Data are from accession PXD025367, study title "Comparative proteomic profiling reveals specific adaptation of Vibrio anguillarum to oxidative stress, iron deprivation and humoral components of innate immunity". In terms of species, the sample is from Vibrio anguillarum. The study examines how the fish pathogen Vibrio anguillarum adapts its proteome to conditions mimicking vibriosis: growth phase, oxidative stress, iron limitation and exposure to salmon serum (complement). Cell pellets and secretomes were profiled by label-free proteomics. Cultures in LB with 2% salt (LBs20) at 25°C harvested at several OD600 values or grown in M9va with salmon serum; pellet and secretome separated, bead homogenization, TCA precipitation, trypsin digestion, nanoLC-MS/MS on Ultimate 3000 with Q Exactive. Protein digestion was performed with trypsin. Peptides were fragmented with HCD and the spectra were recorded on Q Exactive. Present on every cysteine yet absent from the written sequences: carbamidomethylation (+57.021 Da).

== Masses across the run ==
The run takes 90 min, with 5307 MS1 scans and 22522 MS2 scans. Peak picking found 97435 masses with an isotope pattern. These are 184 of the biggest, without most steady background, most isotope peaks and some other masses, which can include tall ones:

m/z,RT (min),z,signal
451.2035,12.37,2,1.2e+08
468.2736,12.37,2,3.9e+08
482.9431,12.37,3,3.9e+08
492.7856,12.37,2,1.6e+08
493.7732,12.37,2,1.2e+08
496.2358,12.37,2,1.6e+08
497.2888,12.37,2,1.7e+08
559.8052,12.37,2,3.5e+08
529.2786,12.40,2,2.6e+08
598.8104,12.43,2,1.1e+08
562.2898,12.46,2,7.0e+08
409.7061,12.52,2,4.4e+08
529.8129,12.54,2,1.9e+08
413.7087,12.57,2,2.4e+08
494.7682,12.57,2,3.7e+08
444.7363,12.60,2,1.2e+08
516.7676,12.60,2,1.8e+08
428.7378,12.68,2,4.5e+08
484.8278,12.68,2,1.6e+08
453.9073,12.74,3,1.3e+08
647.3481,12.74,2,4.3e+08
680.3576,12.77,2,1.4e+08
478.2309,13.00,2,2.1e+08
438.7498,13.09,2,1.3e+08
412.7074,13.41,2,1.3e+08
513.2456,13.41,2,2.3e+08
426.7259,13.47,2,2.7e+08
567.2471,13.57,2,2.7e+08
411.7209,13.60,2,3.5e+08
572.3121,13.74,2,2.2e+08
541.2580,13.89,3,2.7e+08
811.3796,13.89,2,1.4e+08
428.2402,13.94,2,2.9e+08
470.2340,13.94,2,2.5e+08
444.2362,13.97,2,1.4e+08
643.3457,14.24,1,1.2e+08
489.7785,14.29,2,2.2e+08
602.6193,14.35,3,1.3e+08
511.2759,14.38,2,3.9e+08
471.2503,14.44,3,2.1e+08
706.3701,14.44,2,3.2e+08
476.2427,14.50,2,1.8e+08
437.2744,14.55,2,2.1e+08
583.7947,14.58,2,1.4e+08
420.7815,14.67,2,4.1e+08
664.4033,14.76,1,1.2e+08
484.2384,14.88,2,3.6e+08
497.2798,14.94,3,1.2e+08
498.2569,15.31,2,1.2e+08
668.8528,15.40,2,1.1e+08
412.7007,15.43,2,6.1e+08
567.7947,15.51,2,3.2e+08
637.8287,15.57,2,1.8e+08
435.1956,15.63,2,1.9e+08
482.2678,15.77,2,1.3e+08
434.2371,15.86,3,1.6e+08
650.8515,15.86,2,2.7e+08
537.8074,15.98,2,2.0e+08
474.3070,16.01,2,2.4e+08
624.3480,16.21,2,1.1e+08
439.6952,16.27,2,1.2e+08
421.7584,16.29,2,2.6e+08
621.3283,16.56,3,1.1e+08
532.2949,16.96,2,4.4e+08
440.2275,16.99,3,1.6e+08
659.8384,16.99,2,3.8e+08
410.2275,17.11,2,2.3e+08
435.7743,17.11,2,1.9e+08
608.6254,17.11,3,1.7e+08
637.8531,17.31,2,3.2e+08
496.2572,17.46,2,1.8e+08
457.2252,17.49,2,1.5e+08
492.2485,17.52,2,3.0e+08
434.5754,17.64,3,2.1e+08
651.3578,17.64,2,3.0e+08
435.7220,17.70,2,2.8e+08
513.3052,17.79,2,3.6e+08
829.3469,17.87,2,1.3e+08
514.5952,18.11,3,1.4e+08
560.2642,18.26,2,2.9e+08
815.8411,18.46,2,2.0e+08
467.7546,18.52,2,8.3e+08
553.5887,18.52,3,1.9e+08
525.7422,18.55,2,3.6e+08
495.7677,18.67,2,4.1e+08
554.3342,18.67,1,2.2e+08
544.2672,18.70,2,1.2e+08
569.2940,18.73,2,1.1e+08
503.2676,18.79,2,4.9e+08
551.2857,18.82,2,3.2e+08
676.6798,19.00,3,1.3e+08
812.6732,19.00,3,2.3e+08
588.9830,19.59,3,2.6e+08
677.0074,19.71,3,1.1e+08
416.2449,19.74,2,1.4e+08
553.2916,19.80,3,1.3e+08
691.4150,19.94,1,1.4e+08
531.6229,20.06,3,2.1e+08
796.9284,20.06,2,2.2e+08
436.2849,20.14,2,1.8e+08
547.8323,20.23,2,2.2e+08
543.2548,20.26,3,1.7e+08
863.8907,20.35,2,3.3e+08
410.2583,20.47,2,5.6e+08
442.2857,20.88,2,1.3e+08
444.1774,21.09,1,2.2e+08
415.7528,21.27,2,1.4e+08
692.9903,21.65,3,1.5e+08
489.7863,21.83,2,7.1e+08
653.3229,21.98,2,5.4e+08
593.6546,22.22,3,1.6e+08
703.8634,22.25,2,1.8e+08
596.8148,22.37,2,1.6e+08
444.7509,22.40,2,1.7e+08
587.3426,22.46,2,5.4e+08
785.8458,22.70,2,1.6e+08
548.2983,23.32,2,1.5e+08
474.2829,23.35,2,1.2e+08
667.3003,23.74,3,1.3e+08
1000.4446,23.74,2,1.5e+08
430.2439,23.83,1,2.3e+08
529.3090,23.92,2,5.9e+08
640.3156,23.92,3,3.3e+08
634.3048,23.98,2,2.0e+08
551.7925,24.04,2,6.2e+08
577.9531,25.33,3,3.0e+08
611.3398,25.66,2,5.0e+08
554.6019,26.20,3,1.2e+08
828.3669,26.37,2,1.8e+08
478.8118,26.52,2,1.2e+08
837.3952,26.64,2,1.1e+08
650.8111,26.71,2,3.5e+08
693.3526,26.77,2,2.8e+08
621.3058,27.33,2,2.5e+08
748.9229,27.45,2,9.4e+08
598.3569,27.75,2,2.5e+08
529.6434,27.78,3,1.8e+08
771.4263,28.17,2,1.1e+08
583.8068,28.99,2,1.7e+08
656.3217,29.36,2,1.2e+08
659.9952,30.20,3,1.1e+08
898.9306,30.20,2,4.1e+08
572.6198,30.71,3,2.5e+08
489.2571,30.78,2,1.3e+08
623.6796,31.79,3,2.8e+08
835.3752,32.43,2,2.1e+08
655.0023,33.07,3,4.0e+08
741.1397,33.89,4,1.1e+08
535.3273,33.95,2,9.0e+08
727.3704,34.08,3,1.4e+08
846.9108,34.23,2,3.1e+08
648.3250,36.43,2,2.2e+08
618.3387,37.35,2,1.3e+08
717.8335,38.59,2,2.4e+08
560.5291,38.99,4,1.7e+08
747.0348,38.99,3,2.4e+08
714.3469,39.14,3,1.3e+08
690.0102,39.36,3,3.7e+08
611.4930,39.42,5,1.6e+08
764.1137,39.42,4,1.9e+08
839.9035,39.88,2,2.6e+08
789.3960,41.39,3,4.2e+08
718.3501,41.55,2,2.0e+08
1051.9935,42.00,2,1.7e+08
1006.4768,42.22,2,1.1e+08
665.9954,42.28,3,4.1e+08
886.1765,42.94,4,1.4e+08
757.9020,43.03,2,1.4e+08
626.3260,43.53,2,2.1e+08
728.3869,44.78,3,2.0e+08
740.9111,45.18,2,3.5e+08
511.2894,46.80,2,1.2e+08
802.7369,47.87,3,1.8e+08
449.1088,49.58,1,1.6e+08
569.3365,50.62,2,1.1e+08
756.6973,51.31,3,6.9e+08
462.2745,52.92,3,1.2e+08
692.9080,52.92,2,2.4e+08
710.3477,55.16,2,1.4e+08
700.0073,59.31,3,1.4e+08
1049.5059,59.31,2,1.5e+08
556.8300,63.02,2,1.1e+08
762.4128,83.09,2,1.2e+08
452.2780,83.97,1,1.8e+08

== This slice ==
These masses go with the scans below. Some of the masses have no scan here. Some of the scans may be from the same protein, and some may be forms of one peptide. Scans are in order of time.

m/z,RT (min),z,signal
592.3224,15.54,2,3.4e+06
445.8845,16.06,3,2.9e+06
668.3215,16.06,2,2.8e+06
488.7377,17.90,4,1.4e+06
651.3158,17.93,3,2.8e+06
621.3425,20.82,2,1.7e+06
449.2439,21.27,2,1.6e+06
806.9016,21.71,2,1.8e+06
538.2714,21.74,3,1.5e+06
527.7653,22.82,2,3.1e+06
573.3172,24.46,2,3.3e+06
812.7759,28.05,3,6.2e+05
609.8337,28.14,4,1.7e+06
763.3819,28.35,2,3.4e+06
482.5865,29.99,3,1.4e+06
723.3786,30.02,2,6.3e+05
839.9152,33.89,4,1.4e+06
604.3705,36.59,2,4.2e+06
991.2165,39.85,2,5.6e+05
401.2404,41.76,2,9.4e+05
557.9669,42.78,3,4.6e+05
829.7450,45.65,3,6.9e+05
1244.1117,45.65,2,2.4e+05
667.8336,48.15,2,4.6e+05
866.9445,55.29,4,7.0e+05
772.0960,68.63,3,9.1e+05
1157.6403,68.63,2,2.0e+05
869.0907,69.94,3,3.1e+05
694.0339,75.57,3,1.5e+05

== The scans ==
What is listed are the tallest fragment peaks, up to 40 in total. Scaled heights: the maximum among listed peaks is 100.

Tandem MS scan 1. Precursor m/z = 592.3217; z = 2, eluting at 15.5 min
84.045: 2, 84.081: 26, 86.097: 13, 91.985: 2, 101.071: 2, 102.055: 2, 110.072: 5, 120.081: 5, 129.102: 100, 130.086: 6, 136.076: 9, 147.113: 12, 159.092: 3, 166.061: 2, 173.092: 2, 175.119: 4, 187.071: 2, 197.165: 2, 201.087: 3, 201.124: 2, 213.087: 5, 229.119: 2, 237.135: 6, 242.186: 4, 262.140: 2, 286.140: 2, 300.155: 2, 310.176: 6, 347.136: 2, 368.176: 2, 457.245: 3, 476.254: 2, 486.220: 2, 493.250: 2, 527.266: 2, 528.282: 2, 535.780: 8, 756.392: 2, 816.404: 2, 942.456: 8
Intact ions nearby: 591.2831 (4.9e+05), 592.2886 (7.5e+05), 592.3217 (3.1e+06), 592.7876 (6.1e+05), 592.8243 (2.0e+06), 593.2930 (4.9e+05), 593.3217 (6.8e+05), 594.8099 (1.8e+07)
Interpreted peaks: y1 147.113, y2 310.176, y3 457.245, y4 528.282, y6 756.392, y8 942.456, y9²⁺ 535.780, b2 242.186, y1-H2O 129.102, y1-NH3 130.086, y9-NH3²⁺ 527.266, int GEV 286.140, int VEA 300.155, imm(E-H2O) 84.045, imm(K-NH3) 84.081, imm(L/I) 86.097, imm(E) 102.055, imm(F) 120.081, imm(Y) 136.076
Top hit: LKGEVEAFYK (high)

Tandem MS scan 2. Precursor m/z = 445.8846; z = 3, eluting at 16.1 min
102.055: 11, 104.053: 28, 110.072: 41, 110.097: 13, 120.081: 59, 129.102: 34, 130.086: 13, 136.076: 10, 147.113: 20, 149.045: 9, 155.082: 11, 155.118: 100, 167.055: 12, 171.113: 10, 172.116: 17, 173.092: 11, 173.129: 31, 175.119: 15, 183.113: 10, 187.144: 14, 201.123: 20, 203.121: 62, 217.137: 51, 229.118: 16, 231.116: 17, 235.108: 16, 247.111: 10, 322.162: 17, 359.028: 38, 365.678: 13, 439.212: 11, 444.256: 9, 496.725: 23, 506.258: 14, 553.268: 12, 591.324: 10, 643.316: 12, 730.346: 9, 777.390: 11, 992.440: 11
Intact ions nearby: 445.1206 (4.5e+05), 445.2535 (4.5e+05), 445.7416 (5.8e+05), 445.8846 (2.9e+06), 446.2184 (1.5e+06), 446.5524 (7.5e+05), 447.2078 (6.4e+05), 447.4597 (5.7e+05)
Interpreted peaks: y1 147.113, y5 506.258, y6 643.316, y6²⁺ 322.162, y7 730.346, y7²⁺ 365.678, y8²⁺ 439.212, y9 992.440, y9²⁺ 496.725, y10²⁺ 553.268, b2 231.116, y1-H2O 129.102, y1-NH3 130.086, a2 203.121, int ID-CO 201.123, int ID 229.118, int FS 235.108, imm(M) 104.053, imm(H) 110.072, imm(F) 120.081
Top hit: VMIDFSHANSSK (high)

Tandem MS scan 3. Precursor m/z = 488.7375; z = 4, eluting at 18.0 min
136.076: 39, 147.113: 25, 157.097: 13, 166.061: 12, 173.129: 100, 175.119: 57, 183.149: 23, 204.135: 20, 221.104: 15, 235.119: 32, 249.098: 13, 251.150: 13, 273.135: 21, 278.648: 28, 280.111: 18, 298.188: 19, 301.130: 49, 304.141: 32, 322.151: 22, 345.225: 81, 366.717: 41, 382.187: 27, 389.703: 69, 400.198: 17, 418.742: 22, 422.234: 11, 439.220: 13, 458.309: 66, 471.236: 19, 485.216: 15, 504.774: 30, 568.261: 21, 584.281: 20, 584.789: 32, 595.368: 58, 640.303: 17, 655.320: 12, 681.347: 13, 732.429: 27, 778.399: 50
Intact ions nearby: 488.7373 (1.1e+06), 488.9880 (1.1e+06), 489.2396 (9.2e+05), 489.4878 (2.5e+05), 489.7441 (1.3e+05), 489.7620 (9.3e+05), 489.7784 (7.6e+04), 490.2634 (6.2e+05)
Interpreted peaks: y1 175.119, y3 345.225, y4 458.309, y5 595.368, y5²⁺ 298.188, y6 732.429, y6²⁺ 366.717, y8²⁺ 504.774, y9²⁺ 584.789, b3 322.151, b4 485.216, b5 584.281, b6 655.320, y7-H2O²⁺ 422.234, y10-H2O²⁺ 640.303, b3-H2O 304.141, a2 157.097, int PH 235.119, int HI 251.150, int HY-CO 273.135, int HY 301.130, int HYV 400.198, int HYVA 471.236, imm(Y) 136.076
Top hit: SPHYVAECFEHHIGIR (high)

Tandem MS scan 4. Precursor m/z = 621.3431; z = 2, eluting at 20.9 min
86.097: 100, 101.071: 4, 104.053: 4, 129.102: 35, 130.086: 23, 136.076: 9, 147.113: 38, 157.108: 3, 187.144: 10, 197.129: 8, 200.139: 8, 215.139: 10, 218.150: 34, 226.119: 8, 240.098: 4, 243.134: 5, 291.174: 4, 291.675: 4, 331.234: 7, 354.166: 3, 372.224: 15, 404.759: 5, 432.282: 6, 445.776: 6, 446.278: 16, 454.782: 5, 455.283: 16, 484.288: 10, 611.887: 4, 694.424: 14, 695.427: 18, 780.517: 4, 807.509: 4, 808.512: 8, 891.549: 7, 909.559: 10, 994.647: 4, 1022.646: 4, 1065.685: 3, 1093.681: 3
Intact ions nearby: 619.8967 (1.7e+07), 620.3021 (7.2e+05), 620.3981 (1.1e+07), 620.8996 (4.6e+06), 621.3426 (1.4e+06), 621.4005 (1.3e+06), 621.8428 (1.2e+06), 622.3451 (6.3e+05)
Interpreted peaks: y1 147.113, y3 372.224, y1-H2O 129.102, y1-NH3 130.086, b2-H2O 240.098, b3-NH3 354.166, a1 101.071, imm(L/I) 86.097
Top hit: QELEISGLPQK (low)
Probably co-isolated: RVVEPLITLAK (2+), giving y2 218.150, y3 331.234, y4 432.282, b4 484.288, b6 694.424, b7 807.509

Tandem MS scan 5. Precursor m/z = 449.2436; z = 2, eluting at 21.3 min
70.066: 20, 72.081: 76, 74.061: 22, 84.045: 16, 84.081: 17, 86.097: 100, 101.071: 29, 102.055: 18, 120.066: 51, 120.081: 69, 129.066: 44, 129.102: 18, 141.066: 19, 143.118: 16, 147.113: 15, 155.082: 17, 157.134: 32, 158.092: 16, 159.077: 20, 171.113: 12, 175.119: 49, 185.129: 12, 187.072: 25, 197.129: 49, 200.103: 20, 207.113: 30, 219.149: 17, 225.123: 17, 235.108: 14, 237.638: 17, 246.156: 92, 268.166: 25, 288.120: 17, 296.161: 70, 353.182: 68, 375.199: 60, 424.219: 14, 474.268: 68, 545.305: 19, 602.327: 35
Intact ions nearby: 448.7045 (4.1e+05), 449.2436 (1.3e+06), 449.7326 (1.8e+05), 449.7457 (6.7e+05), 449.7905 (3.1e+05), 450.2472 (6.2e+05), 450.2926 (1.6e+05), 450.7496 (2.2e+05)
Interpreted peaks: y1 175.119, y2 246.156, y3 375.199, y4 474.268, y4²⁺ 237.638, y5 545.305, y6 602.327, b2 225.123, b3 296.161, b4 353.182, b5 424.219, y1-NH3 158.092, b2-H2O 207.113, a1 84.045, a2 197.129, a3 268.166, int AG 129.066, int AV-CO 143.118, int LA-CO 157.134, int AV 171.113, int LA 185.129, int AGA 200.103, imm(V) 72.081, imm(L/I) 86.097, imm(Q) 101.071, imm(E) 102.055
Top hit: [Gln->pyro-Glu]-QLAGAVEAR (high)

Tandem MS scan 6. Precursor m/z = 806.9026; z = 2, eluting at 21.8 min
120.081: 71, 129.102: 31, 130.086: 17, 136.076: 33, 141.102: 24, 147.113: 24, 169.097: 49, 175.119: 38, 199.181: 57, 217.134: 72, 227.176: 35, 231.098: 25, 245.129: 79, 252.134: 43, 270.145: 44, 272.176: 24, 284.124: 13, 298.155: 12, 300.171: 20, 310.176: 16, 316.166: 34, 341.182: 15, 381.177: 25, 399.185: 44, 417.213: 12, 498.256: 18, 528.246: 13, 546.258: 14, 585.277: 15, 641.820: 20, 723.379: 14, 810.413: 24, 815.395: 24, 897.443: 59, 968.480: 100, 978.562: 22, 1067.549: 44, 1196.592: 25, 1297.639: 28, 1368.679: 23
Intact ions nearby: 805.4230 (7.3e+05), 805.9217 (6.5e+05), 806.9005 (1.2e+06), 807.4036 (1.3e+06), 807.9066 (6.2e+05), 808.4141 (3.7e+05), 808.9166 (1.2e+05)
Interpreted peaks: y1 175.119, y6 723.379, y7 810.413, y8 897.443, y9 968.480, y10 1067.549, y11 1196.592, y12 1297.639, y13 1368.679, b2 245.129, b3 316.166, b4 417.213, b5 546.258, b3-H2O 298.155, b5-H2O 528.246, a2 217.134, int PA-CO 141.102, int PA 169.097, int TE 231.098, int PAT-H2O 252.134, int PAT 270.145, int PATE 399.185, int PATEV 498.256, imm(F) 120.081
Top hit: FPATEVASSTTFQAR (high)

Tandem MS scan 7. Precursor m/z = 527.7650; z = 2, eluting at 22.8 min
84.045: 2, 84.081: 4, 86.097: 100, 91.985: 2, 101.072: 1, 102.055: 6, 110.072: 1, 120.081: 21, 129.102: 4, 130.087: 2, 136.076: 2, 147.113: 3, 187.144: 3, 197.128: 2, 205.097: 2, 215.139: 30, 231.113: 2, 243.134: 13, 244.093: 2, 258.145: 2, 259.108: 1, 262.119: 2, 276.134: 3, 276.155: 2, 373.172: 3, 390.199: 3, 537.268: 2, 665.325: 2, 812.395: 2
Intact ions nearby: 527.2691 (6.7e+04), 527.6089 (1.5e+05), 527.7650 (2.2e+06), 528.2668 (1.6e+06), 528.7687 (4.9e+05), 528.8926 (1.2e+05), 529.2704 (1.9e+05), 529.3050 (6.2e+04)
Interpreted peaks: y1 147.113, y2 276.155, y4 537.268, y7 812.395, b2 243.134, b3 390.199, b6 665.325, y1-H2O 129.102, y1-NH3 130.087, y2-H2O 258.145, y3-NH3 373.172, a2 215.139, int FG 205.097, int NE 244.093, int FN 262.119, int FGA 276.134, imm(E-H2O) 84.045, imm(K-NH3) 84.081, imm(L/I) 86.097, imm(E) 102.055, imm(F) 120.081
Top hit: IEFGAFNEK (high)

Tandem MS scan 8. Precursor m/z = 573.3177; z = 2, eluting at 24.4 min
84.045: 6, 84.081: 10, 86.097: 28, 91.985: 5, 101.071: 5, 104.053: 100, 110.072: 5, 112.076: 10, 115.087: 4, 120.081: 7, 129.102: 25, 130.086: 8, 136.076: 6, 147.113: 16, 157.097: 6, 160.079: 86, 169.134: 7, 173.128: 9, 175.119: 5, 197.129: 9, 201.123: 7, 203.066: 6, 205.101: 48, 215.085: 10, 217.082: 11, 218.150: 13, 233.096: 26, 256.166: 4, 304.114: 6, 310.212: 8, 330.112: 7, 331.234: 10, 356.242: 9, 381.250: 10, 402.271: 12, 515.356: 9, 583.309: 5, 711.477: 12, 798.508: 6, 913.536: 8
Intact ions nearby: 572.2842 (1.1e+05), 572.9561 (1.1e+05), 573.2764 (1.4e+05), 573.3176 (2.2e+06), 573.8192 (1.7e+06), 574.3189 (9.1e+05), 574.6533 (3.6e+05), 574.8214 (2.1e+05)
Interpreted peaks: y1 147.113, y2 218.150, y3 331.234, y4 402.271, y5 515.356, y7 711.477, y7²⁺ 356.242, y8 798.508, y9 913.536, b2 233.096, y1-H2O 129.102, y1-NH3 130.086, y2-NH3 201.123, b2-H2O 215.085, b3-H2O 330.112, a2 205.101, int PV-CO 169.134, int PV 197.129, int DS 203.066, int TD 217.082, int ALA 256.166, int TDS 304.114, int PVL 310.212, int PVLA 381.250, imm(K-NH3) 84.081, imm(L/I) 86.097, imm(M) 104.053
Top hit: MTDSPVLALAK (high)

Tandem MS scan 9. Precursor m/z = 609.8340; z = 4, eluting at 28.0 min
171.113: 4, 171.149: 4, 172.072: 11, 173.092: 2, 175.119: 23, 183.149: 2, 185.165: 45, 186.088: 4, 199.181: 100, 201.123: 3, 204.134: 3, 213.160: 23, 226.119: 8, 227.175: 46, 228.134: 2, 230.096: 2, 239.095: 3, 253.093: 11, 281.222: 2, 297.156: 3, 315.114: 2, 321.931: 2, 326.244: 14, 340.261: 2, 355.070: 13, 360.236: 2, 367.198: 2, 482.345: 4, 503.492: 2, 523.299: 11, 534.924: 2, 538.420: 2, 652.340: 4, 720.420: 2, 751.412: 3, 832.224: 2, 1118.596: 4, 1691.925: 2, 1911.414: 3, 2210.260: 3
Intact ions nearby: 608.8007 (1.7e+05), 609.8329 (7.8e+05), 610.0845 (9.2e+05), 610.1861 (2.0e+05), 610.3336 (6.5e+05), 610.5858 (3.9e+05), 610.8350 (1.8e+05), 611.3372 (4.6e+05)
Interpreted peaks: y1 175.119, y3 360.236, y4 523.299, y5 652.340, y6 751.412, y10 1118.596, b2 227.175, b3 326.244, a2 199.181, int IG 171.113, int LV-CO 185.165, int SI 201.123, int LV 213.160, int PQ 226.119, int HD 253.093, int PQA 297.156, int GPC 315.114
Top hit: LLVIIGPCSIHDPQAAVEYGKR (fairly high)

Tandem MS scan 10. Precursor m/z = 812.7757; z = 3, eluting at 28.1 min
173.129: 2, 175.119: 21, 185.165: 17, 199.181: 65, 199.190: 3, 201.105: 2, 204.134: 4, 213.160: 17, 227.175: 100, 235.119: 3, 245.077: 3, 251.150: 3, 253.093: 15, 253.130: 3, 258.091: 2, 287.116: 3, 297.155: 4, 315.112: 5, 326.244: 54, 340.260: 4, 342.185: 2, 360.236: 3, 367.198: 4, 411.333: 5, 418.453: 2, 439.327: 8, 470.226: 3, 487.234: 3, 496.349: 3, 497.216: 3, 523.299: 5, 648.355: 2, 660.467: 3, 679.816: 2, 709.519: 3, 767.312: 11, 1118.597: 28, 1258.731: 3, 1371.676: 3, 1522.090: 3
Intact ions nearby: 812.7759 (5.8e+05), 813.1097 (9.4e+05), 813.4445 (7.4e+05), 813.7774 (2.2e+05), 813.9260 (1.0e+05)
Same neutral mass as scan 9, at another charge and at about the same time. Recurring here: that scan's b2, b3, y1, y3, y4 and y10.
Interpreted peaks: y1 175.119, y3 360.236, y4 523.299, y10 1118.597, b2 227.175, b3 326.244, b4 439.327, a2 199.181, a4 411.333, int LV-CO 185.165, int LV 213.160, int IH 251.150, int HD 253.093, int PC 258.091, int PQA 297.155, int GPC 315.112
Top hit: LLVIIGPCSIHDPQAAVEYGKR (fairly high)

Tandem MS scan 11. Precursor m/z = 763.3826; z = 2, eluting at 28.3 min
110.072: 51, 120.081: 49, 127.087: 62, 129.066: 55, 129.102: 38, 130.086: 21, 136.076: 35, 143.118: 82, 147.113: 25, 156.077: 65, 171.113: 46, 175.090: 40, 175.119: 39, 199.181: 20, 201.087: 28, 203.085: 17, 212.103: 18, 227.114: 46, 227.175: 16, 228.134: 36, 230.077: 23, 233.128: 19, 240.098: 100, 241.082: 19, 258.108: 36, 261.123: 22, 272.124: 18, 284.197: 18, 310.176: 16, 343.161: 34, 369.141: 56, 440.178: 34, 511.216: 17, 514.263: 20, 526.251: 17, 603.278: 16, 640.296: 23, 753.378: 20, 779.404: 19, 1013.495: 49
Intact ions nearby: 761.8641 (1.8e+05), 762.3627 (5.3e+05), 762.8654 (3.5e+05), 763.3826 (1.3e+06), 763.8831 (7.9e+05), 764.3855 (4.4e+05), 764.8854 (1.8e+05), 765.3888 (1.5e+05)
Interpreted peaks: y1 147.113, y2 310.176, y4 526.251, y5 640.296, y6 753.378, y8 1013.495, b2 171.113, b3 284.197, y1-H2O 129.102, y1-NH3 130.086, a2 143.118, int IND 343.161, int PYLND 603.278, imm(Y) 136.076
Top hit: GLINDPYLNDTYK (high)

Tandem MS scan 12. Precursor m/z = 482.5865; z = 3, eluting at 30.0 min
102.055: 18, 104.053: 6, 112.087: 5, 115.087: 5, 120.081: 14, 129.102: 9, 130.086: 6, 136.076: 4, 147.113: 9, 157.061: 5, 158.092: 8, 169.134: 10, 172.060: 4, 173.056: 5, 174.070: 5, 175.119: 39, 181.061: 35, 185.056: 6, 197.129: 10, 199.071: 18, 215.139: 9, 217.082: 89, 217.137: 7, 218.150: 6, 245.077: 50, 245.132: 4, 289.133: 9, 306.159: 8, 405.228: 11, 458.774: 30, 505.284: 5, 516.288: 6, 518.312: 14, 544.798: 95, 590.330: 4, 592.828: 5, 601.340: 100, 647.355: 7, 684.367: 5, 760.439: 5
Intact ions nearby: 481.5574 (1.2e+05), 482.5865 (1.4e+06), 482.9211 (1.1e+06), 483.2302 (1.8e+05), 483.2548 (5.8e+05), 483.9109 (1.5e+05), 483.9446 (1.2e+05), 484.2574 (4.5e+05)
Interpreted peaks: y1 175.119, y2 306.159, y3 405.228, y4 518.312, y5 647.355, y6 760.439, y7²⁺ 458.774, y8²⁺ 516.288, y9²⁺ 544.798, y10²⁺ 601.340, b2 245.077, y1-NH3 158.092, y2-NH3 289.133, y10-NH3²⁺ 592.828, a2 217.082, int GD 173.056, imm(E) 102.055, imm(M) 104.053, imm(R-NH3) 112.087
Top hit: DELGDRLEIVMR (high)

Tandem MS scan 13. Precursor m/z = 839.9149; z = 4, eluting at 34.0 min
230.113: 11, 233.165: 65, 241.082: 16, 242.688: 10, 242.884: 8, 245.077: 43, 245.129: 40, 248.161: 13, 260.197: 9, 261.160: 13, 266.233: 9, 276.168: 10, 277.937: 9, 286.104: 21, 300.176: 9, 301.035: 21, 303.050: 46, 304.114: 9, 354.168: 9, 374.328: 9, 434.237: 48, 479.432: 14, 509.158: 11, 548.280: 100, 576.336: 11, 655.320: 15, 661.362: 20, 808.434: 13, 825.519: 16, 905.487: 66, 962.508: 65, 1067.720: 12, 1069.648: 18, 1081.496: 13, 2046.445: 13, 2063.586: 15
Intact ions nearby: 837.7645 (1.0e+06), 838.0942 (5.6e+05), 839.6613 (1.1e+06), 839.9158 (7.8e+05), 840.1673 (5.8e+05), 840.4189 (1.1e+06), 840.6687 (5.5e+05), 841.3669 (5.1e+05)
Interpreted peaks: y2 276.168, y4 434.237, y5 548.280, y6 661.362, y7 808.434, y8 905.487, y9 962.508, b2 261.160, b5 655.320, a2 233.165, int DE 245.077, int PF 245.129, int TSD-H2O 286.104, int TSD 304.114
Top hit: FIEQHPNHQGSIAFLITSDEEGPFINGTTR picked at isotope +1 (low); else FIEQHPN[Deamidated]HQGSIAFLITSDEEGPFINGTTR (very low); else FIEQHPNHQ[Deamidated]GSIAFLITSDEEGPFINGTTR (very low)
Deamidation and a 13C precursor both add about 1 Da.

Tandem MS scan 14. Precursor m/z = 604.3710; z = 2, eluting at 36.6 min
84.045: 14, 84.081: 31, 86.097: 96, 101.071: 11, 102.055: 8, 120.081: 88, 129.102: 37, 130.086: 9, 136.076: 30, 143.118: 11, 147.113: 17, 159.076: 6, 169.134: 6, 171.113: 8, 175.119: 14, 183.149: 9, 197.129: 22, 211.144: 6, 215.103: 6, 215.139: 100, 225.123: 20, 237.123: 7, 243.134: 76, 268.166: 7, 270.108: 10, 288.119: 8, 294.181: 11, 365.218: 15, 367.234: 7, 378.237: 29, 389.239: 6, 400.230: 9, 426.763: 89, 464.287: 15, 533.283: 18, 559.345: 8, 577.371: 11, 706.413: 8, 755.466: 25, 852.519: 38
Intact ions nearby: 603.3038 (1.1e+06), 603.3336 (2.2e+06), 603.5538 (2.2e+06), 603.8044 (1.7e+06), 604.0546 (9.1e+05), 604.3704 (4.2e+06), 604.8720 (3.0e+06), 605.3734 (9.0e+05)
Interpreted peaks: y1 147.113, y3 389.239, y5 559.345, y7 755.466, y7²⁺ 378.237, y8 852.519, y8²⁺ 426.763, b2 243.134, y1-H2O 129.102, y1-NH3 130.086, b2-H2O 225.123, a1 102.055, a2 215.139, int VA-CO 143.118, int PV-CO 169.134, int VA 171.113, int LP-CO 183.149, int PV 197.129, int LP 211.144, int PVA 268.166, int PPV 294.181, int PPVA 365.218, int PVAV 367.234, int PPVAV 464.287, int PPVAVL 577.371, imm(E-H2O) 84.045, imm(K-NH3) 84.081, imm(L/I) 86.097
Top hit: ELLPPVAVLEK (high)

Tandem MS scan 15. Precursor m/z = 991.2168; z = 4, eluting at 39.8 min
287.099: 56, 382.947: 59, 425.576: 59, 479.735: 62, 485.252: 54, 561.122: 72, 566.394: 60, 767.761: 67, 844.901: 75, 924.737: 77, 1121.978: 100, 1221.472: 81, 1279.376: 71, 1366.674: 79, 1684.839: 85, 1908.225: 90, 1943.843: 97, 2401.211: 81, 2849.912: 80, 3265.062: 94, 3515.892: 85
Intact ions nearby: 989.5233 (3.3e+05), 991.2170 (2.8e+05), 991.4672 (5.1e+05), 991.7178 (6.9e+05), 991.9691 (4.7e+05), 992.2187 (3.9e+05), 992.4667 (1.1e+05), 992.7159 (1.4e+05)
Interpreted peaks: no assignments
Top hit: no peptide assigned

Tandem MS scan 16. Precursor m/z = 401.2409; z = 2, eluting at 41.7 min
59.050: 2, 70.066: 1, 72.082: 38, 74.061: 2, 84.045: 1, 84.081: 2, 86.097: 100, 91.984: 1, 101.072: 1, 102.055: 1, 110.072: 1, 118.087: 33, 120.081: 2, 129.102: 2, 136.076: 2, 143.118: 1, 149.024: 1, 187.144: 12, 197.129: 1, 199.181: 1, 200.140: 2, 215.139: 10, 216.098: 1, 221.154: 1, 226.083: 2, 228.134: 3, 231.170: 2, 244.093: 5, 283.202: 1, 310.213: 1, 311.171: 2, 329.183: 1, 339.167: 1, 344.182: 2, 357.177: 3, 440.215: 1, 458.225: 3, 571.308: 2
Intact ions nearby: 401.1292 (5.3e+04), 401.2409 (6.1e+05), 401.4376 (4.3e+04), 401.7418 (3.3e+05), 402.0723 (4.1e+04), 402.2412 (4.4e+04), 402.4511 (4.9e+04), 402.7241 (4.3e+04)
Interpreted peaks: y1 118.087, y2 231.170, b2 215.139, b3 344.182, b4 458.225, b5 571.308, b2-H2O 197.129, b4-H2O 440.215, a1 74.061, a2 187.144, int NL-CO 200.140, int EN-CO 216.098, int EN-H2O 226.083, int NL 228.134, int EN 244.093, int LEN-H2O 339.167, int LEN 357.177, imm(V) 72.082, imm(E-H2O) 84.045, imm(L/I) 86.097, imm(E) 102.055
Top hit: TLENLLV (high)

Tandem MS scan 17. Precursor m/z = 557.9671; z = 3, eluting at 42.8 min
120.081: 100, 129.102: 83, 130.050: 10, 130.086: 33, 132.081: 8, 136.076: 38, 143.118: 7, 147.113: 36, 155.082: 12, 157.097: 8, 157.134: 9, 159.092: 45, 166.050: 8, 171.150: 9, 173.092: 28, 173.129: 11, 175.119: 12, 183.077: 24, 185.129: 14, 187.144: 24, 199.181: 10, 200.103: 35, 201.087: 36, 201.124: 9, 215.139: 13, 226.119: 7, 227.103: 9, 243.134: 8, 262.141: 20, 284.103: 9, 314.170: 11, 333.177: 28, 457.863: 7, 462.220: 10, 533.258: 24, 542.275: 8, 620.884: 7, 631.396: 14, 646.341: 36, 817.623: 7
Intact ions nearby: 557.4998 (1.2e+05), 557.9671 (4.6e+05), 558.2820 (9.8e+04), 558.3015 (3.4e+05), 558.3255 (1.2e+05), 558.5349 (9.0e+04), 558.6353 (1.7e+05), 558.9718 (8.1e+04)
Interpreted peaks: y1 147.113, y2 262.141, y3 333.177, y4 462.220, y5 533.258, y6 646.341, b2 200.103, y1-H2O 129.102, y1-NH3 130.086, b2-NH3 183.077, int AEL 314.170
Top hit: AQAELEVATILAEADK (fairly high)

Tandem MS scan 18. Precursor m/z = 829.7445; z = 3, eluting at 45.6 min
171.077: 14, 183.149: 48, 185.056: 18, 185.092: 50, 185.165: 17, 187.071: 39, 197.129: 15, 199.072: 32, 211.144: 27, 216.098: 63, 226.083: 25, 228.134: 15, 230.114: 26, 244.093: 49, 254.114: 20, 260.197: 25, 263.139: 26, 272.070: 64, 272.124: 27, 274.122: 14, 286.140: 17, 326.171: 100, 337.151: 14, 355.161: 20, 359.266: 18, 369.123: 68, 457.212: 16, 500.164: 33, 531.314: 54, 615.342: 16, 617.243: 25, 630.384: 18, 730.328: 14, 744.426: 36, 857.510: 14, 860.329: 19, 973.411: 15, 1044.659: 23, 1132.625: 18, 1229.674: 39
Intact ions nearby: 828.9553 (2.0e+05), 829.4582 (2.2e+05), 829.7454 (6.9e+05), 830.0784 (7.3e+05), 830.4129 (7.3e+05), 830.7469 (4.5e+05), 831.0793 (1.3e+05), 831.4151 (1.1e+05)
Interpreted peaks: y2 260.197, y3 359.266, y5 531.314, y6 630.384, y7 744.426, y8 857.510, y11 1132.625, y12 1229.674, y12²⁺ 615.342, b2 244.093, b7 860.329, b8 973.411, b2-H2O 226.083, a2 216.098, int PSS-H2O 254.114, int PSS 272.124, int VGE 286.140, int PID 326.171, int PIDM 457.212, int PIDMC 617.243, int PIDMCI 730.328
Top hit: NEPIDMCIVGEPSSTLNVGDVIK (high)

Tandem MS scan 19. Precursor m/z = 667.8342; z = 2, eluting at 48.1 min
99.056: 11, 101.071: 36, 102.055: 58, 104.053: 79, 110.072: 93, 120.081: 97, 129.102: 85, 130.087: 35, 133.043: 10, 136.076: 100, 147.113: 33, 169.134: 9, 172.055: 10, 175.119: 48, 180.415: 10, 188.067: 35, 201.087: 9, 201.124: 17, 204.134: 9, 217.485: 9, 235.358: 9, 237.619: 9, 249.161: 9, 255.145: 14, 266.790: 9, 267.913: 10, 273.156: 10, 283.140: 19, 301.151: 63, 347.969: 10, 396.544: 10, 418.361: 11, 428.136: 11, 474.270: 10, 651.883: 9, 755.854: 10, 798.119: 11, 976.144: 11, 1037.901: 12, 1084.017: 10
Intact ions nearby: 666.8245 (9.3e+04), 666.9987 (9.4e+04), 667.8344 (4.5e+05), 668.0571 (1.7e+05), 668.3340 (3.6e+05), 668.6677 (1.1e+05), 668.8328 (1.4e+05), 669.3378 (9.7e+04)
Interpreted peaks: y1 175.119, y4 474.270, b2 188.067, b3 301.151, b3-H2O 283.140, a3 273.156, imm(E) 102.055, imm(M) 104.053, imm(C(cam)) 133.043
Top hit: [Carbamyl]-GSLACMVVAVER (very low)

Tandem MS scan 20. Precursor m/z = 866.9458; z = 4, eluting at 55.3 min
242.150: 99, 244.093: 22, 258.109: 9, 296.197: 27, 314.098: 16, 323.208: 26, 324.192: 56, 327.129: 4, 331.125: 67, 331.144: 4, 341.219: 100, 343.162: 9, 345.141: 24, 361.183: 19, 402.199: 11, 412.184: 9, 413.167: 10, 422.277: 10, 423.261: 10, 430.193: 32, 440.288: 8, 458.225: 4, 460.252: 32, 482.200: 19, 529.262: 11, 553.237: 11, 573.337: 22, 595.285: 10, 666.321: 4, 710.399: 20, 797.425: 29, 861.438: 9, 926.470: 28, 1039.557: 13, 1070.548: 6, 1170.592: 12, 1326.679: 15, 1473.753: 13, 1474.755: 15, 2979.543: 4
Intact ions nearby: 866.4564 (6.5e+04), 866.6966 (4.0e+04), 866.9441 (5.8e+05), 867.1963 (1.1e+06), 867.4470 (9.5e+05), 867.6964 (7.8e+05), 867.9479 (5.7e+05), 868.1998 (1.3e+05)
Interpreted peaks: y3 361.183, y4 460.252, y5 573.337, y6 710.399, y7 797.425, y8 926.470, y9 1039.557, y10 1170.592, y13 1473.753, b2 242.150, b3 341.219, b4 440.288, b12 1326.679, b3-H2O 323.208, b3-NH3 324.192, b4-H2O 422.277, b4-NH3 423.261, int QD 244.093, int EQ 258.109, int SEQ-H2O 327.129, int SQD 331.125, int QDV 343.162, int SEQ 345.141, int VSQD 430.193, int SEQI 458.225, y13 M+1 1474.755
Top hit: QLVVSQDVSEQIASGEHAIFGVMIESHLVEGR (fairly high)

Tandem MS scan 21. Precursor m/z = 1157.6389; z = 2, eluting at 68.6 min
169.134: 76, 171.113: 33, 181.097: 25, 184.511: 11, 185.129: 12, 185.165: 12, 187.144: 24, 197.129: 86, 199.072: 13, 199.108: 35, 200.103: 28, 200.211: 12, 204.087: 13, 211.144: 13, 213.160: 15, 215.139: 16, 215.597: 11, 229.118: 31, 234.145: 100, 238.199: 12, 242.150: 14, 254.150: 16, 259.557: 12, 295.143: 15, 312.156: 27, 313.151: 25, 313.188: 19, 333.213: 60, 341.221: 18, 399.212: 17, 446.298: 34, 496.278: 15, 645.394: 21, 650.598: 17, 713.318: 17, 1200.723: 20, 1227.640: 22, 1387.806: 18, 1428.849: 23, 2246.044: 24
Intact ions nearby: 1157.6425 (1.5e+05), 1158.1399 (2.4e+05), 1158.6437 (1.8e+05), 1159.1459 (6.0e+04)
Interpreted peaks: y2 234.145, y3 333.213, y4 446.298, y6 645.394, y11 1200.723, b2 197.129, b5 496.278, b11 1227.640, a2 169.134, int PT-CO 171.113, int PT-H2O 181.097, int IA 185.129, int LV-CO 185.165, int TI-CO 187.144, int PT 199.108, int AQ 200.103, int LV 213.160, int TI 215.139, int VE 229.118, int QL 242.150, int PTN-H2O 295.143, int PTN 313.151, int IAQ 313.188, int NLL 341.221
Top hit: VPTPTNNYNLLVETIAQLVSK (fairly high)

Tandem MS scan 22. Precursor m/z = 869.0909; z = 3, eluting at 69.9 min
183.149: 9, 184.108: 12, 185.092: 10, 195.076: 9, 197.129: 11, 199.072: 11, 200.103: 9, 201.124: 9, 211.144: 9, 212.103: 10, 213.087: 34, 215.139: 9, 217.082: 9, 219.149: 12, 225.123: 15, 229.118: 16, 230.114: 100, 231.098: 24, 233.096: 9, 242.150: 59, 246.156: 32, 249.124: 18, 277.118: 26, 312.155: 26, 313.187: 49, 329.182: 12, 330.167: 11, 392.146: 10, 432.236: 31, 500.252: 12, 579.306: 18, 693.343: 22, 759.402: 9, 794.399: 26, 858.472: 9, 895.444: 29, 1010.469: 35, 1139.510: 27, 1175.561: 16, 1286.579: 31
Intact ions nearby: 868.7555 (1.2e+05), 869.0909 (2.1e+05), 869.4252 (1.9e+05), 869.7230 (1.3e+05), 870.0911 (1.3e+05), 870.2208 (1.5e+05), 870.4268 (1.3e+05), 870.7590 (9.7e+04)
Interpreted peaks: y2 246.156, y3 432.236, y4 579.306, y5 693.343, y6 794.399, y7 895.444, y8 1010.469, y9 1139.510, y10 1286.579, b2 242.150, b3 313.187, b7 759.402, b8 858.472, b2-NH3 225.123, int DT-H2O 199.072, int QA 200.103, int EV-CO 201.124, int ET-H2O 213.087, int DT 217.082, int EV 229.118, int ET 231.098, int TM 233.096, int FE-CO 249.124, int FE 277.118, int VET-H2O 312.155, int VET 330.167, int FED 392.146
Top hit: LQALGFEVETMVFEDTTNFWAR picked at isotope +1 (high)

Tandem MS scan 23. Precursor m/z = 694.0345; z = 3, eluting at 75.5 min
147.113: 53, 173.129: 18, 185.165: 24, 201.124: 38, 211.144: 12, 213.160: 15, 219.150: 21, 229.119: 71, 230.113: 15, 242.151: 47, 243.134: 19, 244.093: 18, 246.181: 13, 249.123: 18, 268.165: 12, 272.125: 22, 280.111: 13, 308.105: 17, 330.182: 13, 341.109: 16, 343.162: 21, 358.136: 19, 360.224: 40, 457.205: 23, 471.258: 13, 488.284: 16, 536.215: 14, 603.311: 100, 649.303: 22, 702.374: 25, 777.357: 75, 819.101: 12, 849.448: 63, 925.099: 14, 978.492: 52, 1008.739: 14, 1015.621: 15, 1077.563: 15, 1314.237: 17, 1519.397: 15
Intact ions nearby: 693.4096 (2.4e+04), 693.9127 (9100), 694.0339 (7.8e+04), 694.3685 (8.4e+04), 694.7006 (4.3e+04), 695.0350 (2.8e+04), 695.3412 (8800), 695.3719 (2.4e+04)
Interpreted peaks: y1 147.113, y2 246.181, y3 360.224, y4 488.284, y5 603.311, y6 702.374, y7 849.448, y8 978.492, y9 1077.563, b2 242.151, b6 777.357, y4-NH3 471.258, int LV-CO 185.165, int VE-CO 201.124, int LV 213.160, int VE 229.119, int EI 243.134, int DQ 244.093, int CF-CO 280.111, int CF 308.105, int VDQ 343.162, int DQN 358.136, int VDQN 457.205, int CFVE 536.215
Top hit: LQCFVEILVEFVDQNVK (high)

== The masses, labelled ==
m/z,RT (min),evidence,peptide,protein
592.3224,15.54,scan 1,LKGEVEAFYK,DUF3297 family protein (A0A191WAK6)
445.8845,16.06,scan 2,VMIDFSHANSSK,aroG
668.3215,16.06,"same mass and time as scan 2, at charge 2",VMIDFSHANSSK,aroG
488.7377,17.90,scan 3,SPHYVAECFEHHIGIR,DUF3297 family protein (A0A191WAK6)
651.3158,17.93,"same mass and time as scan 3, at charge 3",SPHYVAECFEHHIGIR,DUF3297 family protein (A0A191WAK6)
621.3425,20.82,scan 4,QELEISGLPQK (uncertain),"aroG, if the peptide is right"
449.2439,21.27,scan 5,[Gln->pyro-Glu]-QLAGAVEAR,aroG
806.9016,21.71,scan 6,FPATEVASSTTFQAR,aroG
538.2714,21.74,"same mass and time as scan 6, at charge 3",FPATEVASSTTFQAR,aroG
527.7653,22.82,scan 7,IEFGAFNEK,nagK
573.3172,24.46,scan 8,MTDSPVLALAK,dapE
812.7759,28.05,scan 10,LLVIIGPCSIHDPQAAVEYGKR,aroG
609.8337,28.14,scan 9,LLVIIGPCSIHDPQAAVEYGKR,aroG
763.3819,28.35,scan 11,GLINDPYLNDTYK,aroG
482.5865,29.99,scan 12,DELGDRLEIVMR,aroG
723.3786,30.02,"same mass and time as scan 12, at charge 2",DELGDRLEIVMR,aroG
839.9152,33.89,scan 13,FIEQHPNHQGSIAFLITSDEEGPFINGTTR picked at isotope +1 (uncertain),dapE
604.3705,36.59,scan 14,ELLPPVAVLEK,aroG
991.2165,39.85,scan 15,unassigned,-
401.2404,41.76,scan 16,TLENLLV,dapE
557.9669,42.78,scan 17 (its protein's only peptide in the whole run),AQAELEVATILAEADK,hflC (rests on one peptide)
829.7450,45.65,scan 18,NEPIDMCIVGEPSSTLNVGDVIK,dapE
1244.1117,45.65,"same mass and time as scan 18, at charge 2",NEPIDMCIVGEPSSTLNVGDVIK,dapE
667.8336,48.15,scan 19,[Carbamyl]-GSLACMVVAVER (only a guess),"dapE, if the peptide is right"
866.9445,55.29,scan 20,QLVVSQDVSEQIASGEHAIFGVMIESHLVEGR,aroG
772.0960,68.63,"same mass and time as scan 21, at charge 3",VPTPTNNYNLLVETIAQLVSK,nagK
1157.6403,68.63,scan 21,VPTPTNNYNLLVETIAQLVSK,nagK
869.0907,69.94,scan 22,LQALGFEVETMVFEDTTNFWAR picked at isotope +1,dapE
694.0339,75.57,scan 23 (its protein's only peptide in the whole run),LQCFVEILVEFVDQNVK,atpB (rests on one peptide)

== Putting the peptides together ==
- Scans 1 and 3: 2 peptides of DUF3297 family protein (EAY07_02880, A0A191WAK6). These scans cover residues 20-35 and 73-82 of its 82 residues.
- Scans 2, 5, 6, 9, 10, 11, 12, 14 and 20: 8 peptides of Phospho-2-dehydro-3-deoxyheptonate aldolase (aroG, A0ABD4QT35). These scans cover residues 14-39, 53-74, 80-91, 105-117, 261-272, 277-308 and 339-347 of its 350 residues. Scan 4 may belong here too.
- Scans 7 and 21: 2 peptides of N-acetyl-D-glucosamine kinase (nagK, A0AAW4B2L5). These scans cover residues 12-20 and 29-49 of its 303 residues.
- Scans 8, 13, 16, 18 and 22: 5 peptides of Succinyl-diaminopimelate desuccinylase (dapE, A0AAW4B0F5). These scans cover residues 1-11, 34-55, 116-145, 154-176 and 371-377 of its 377 residues. Scan 19 may belong here too.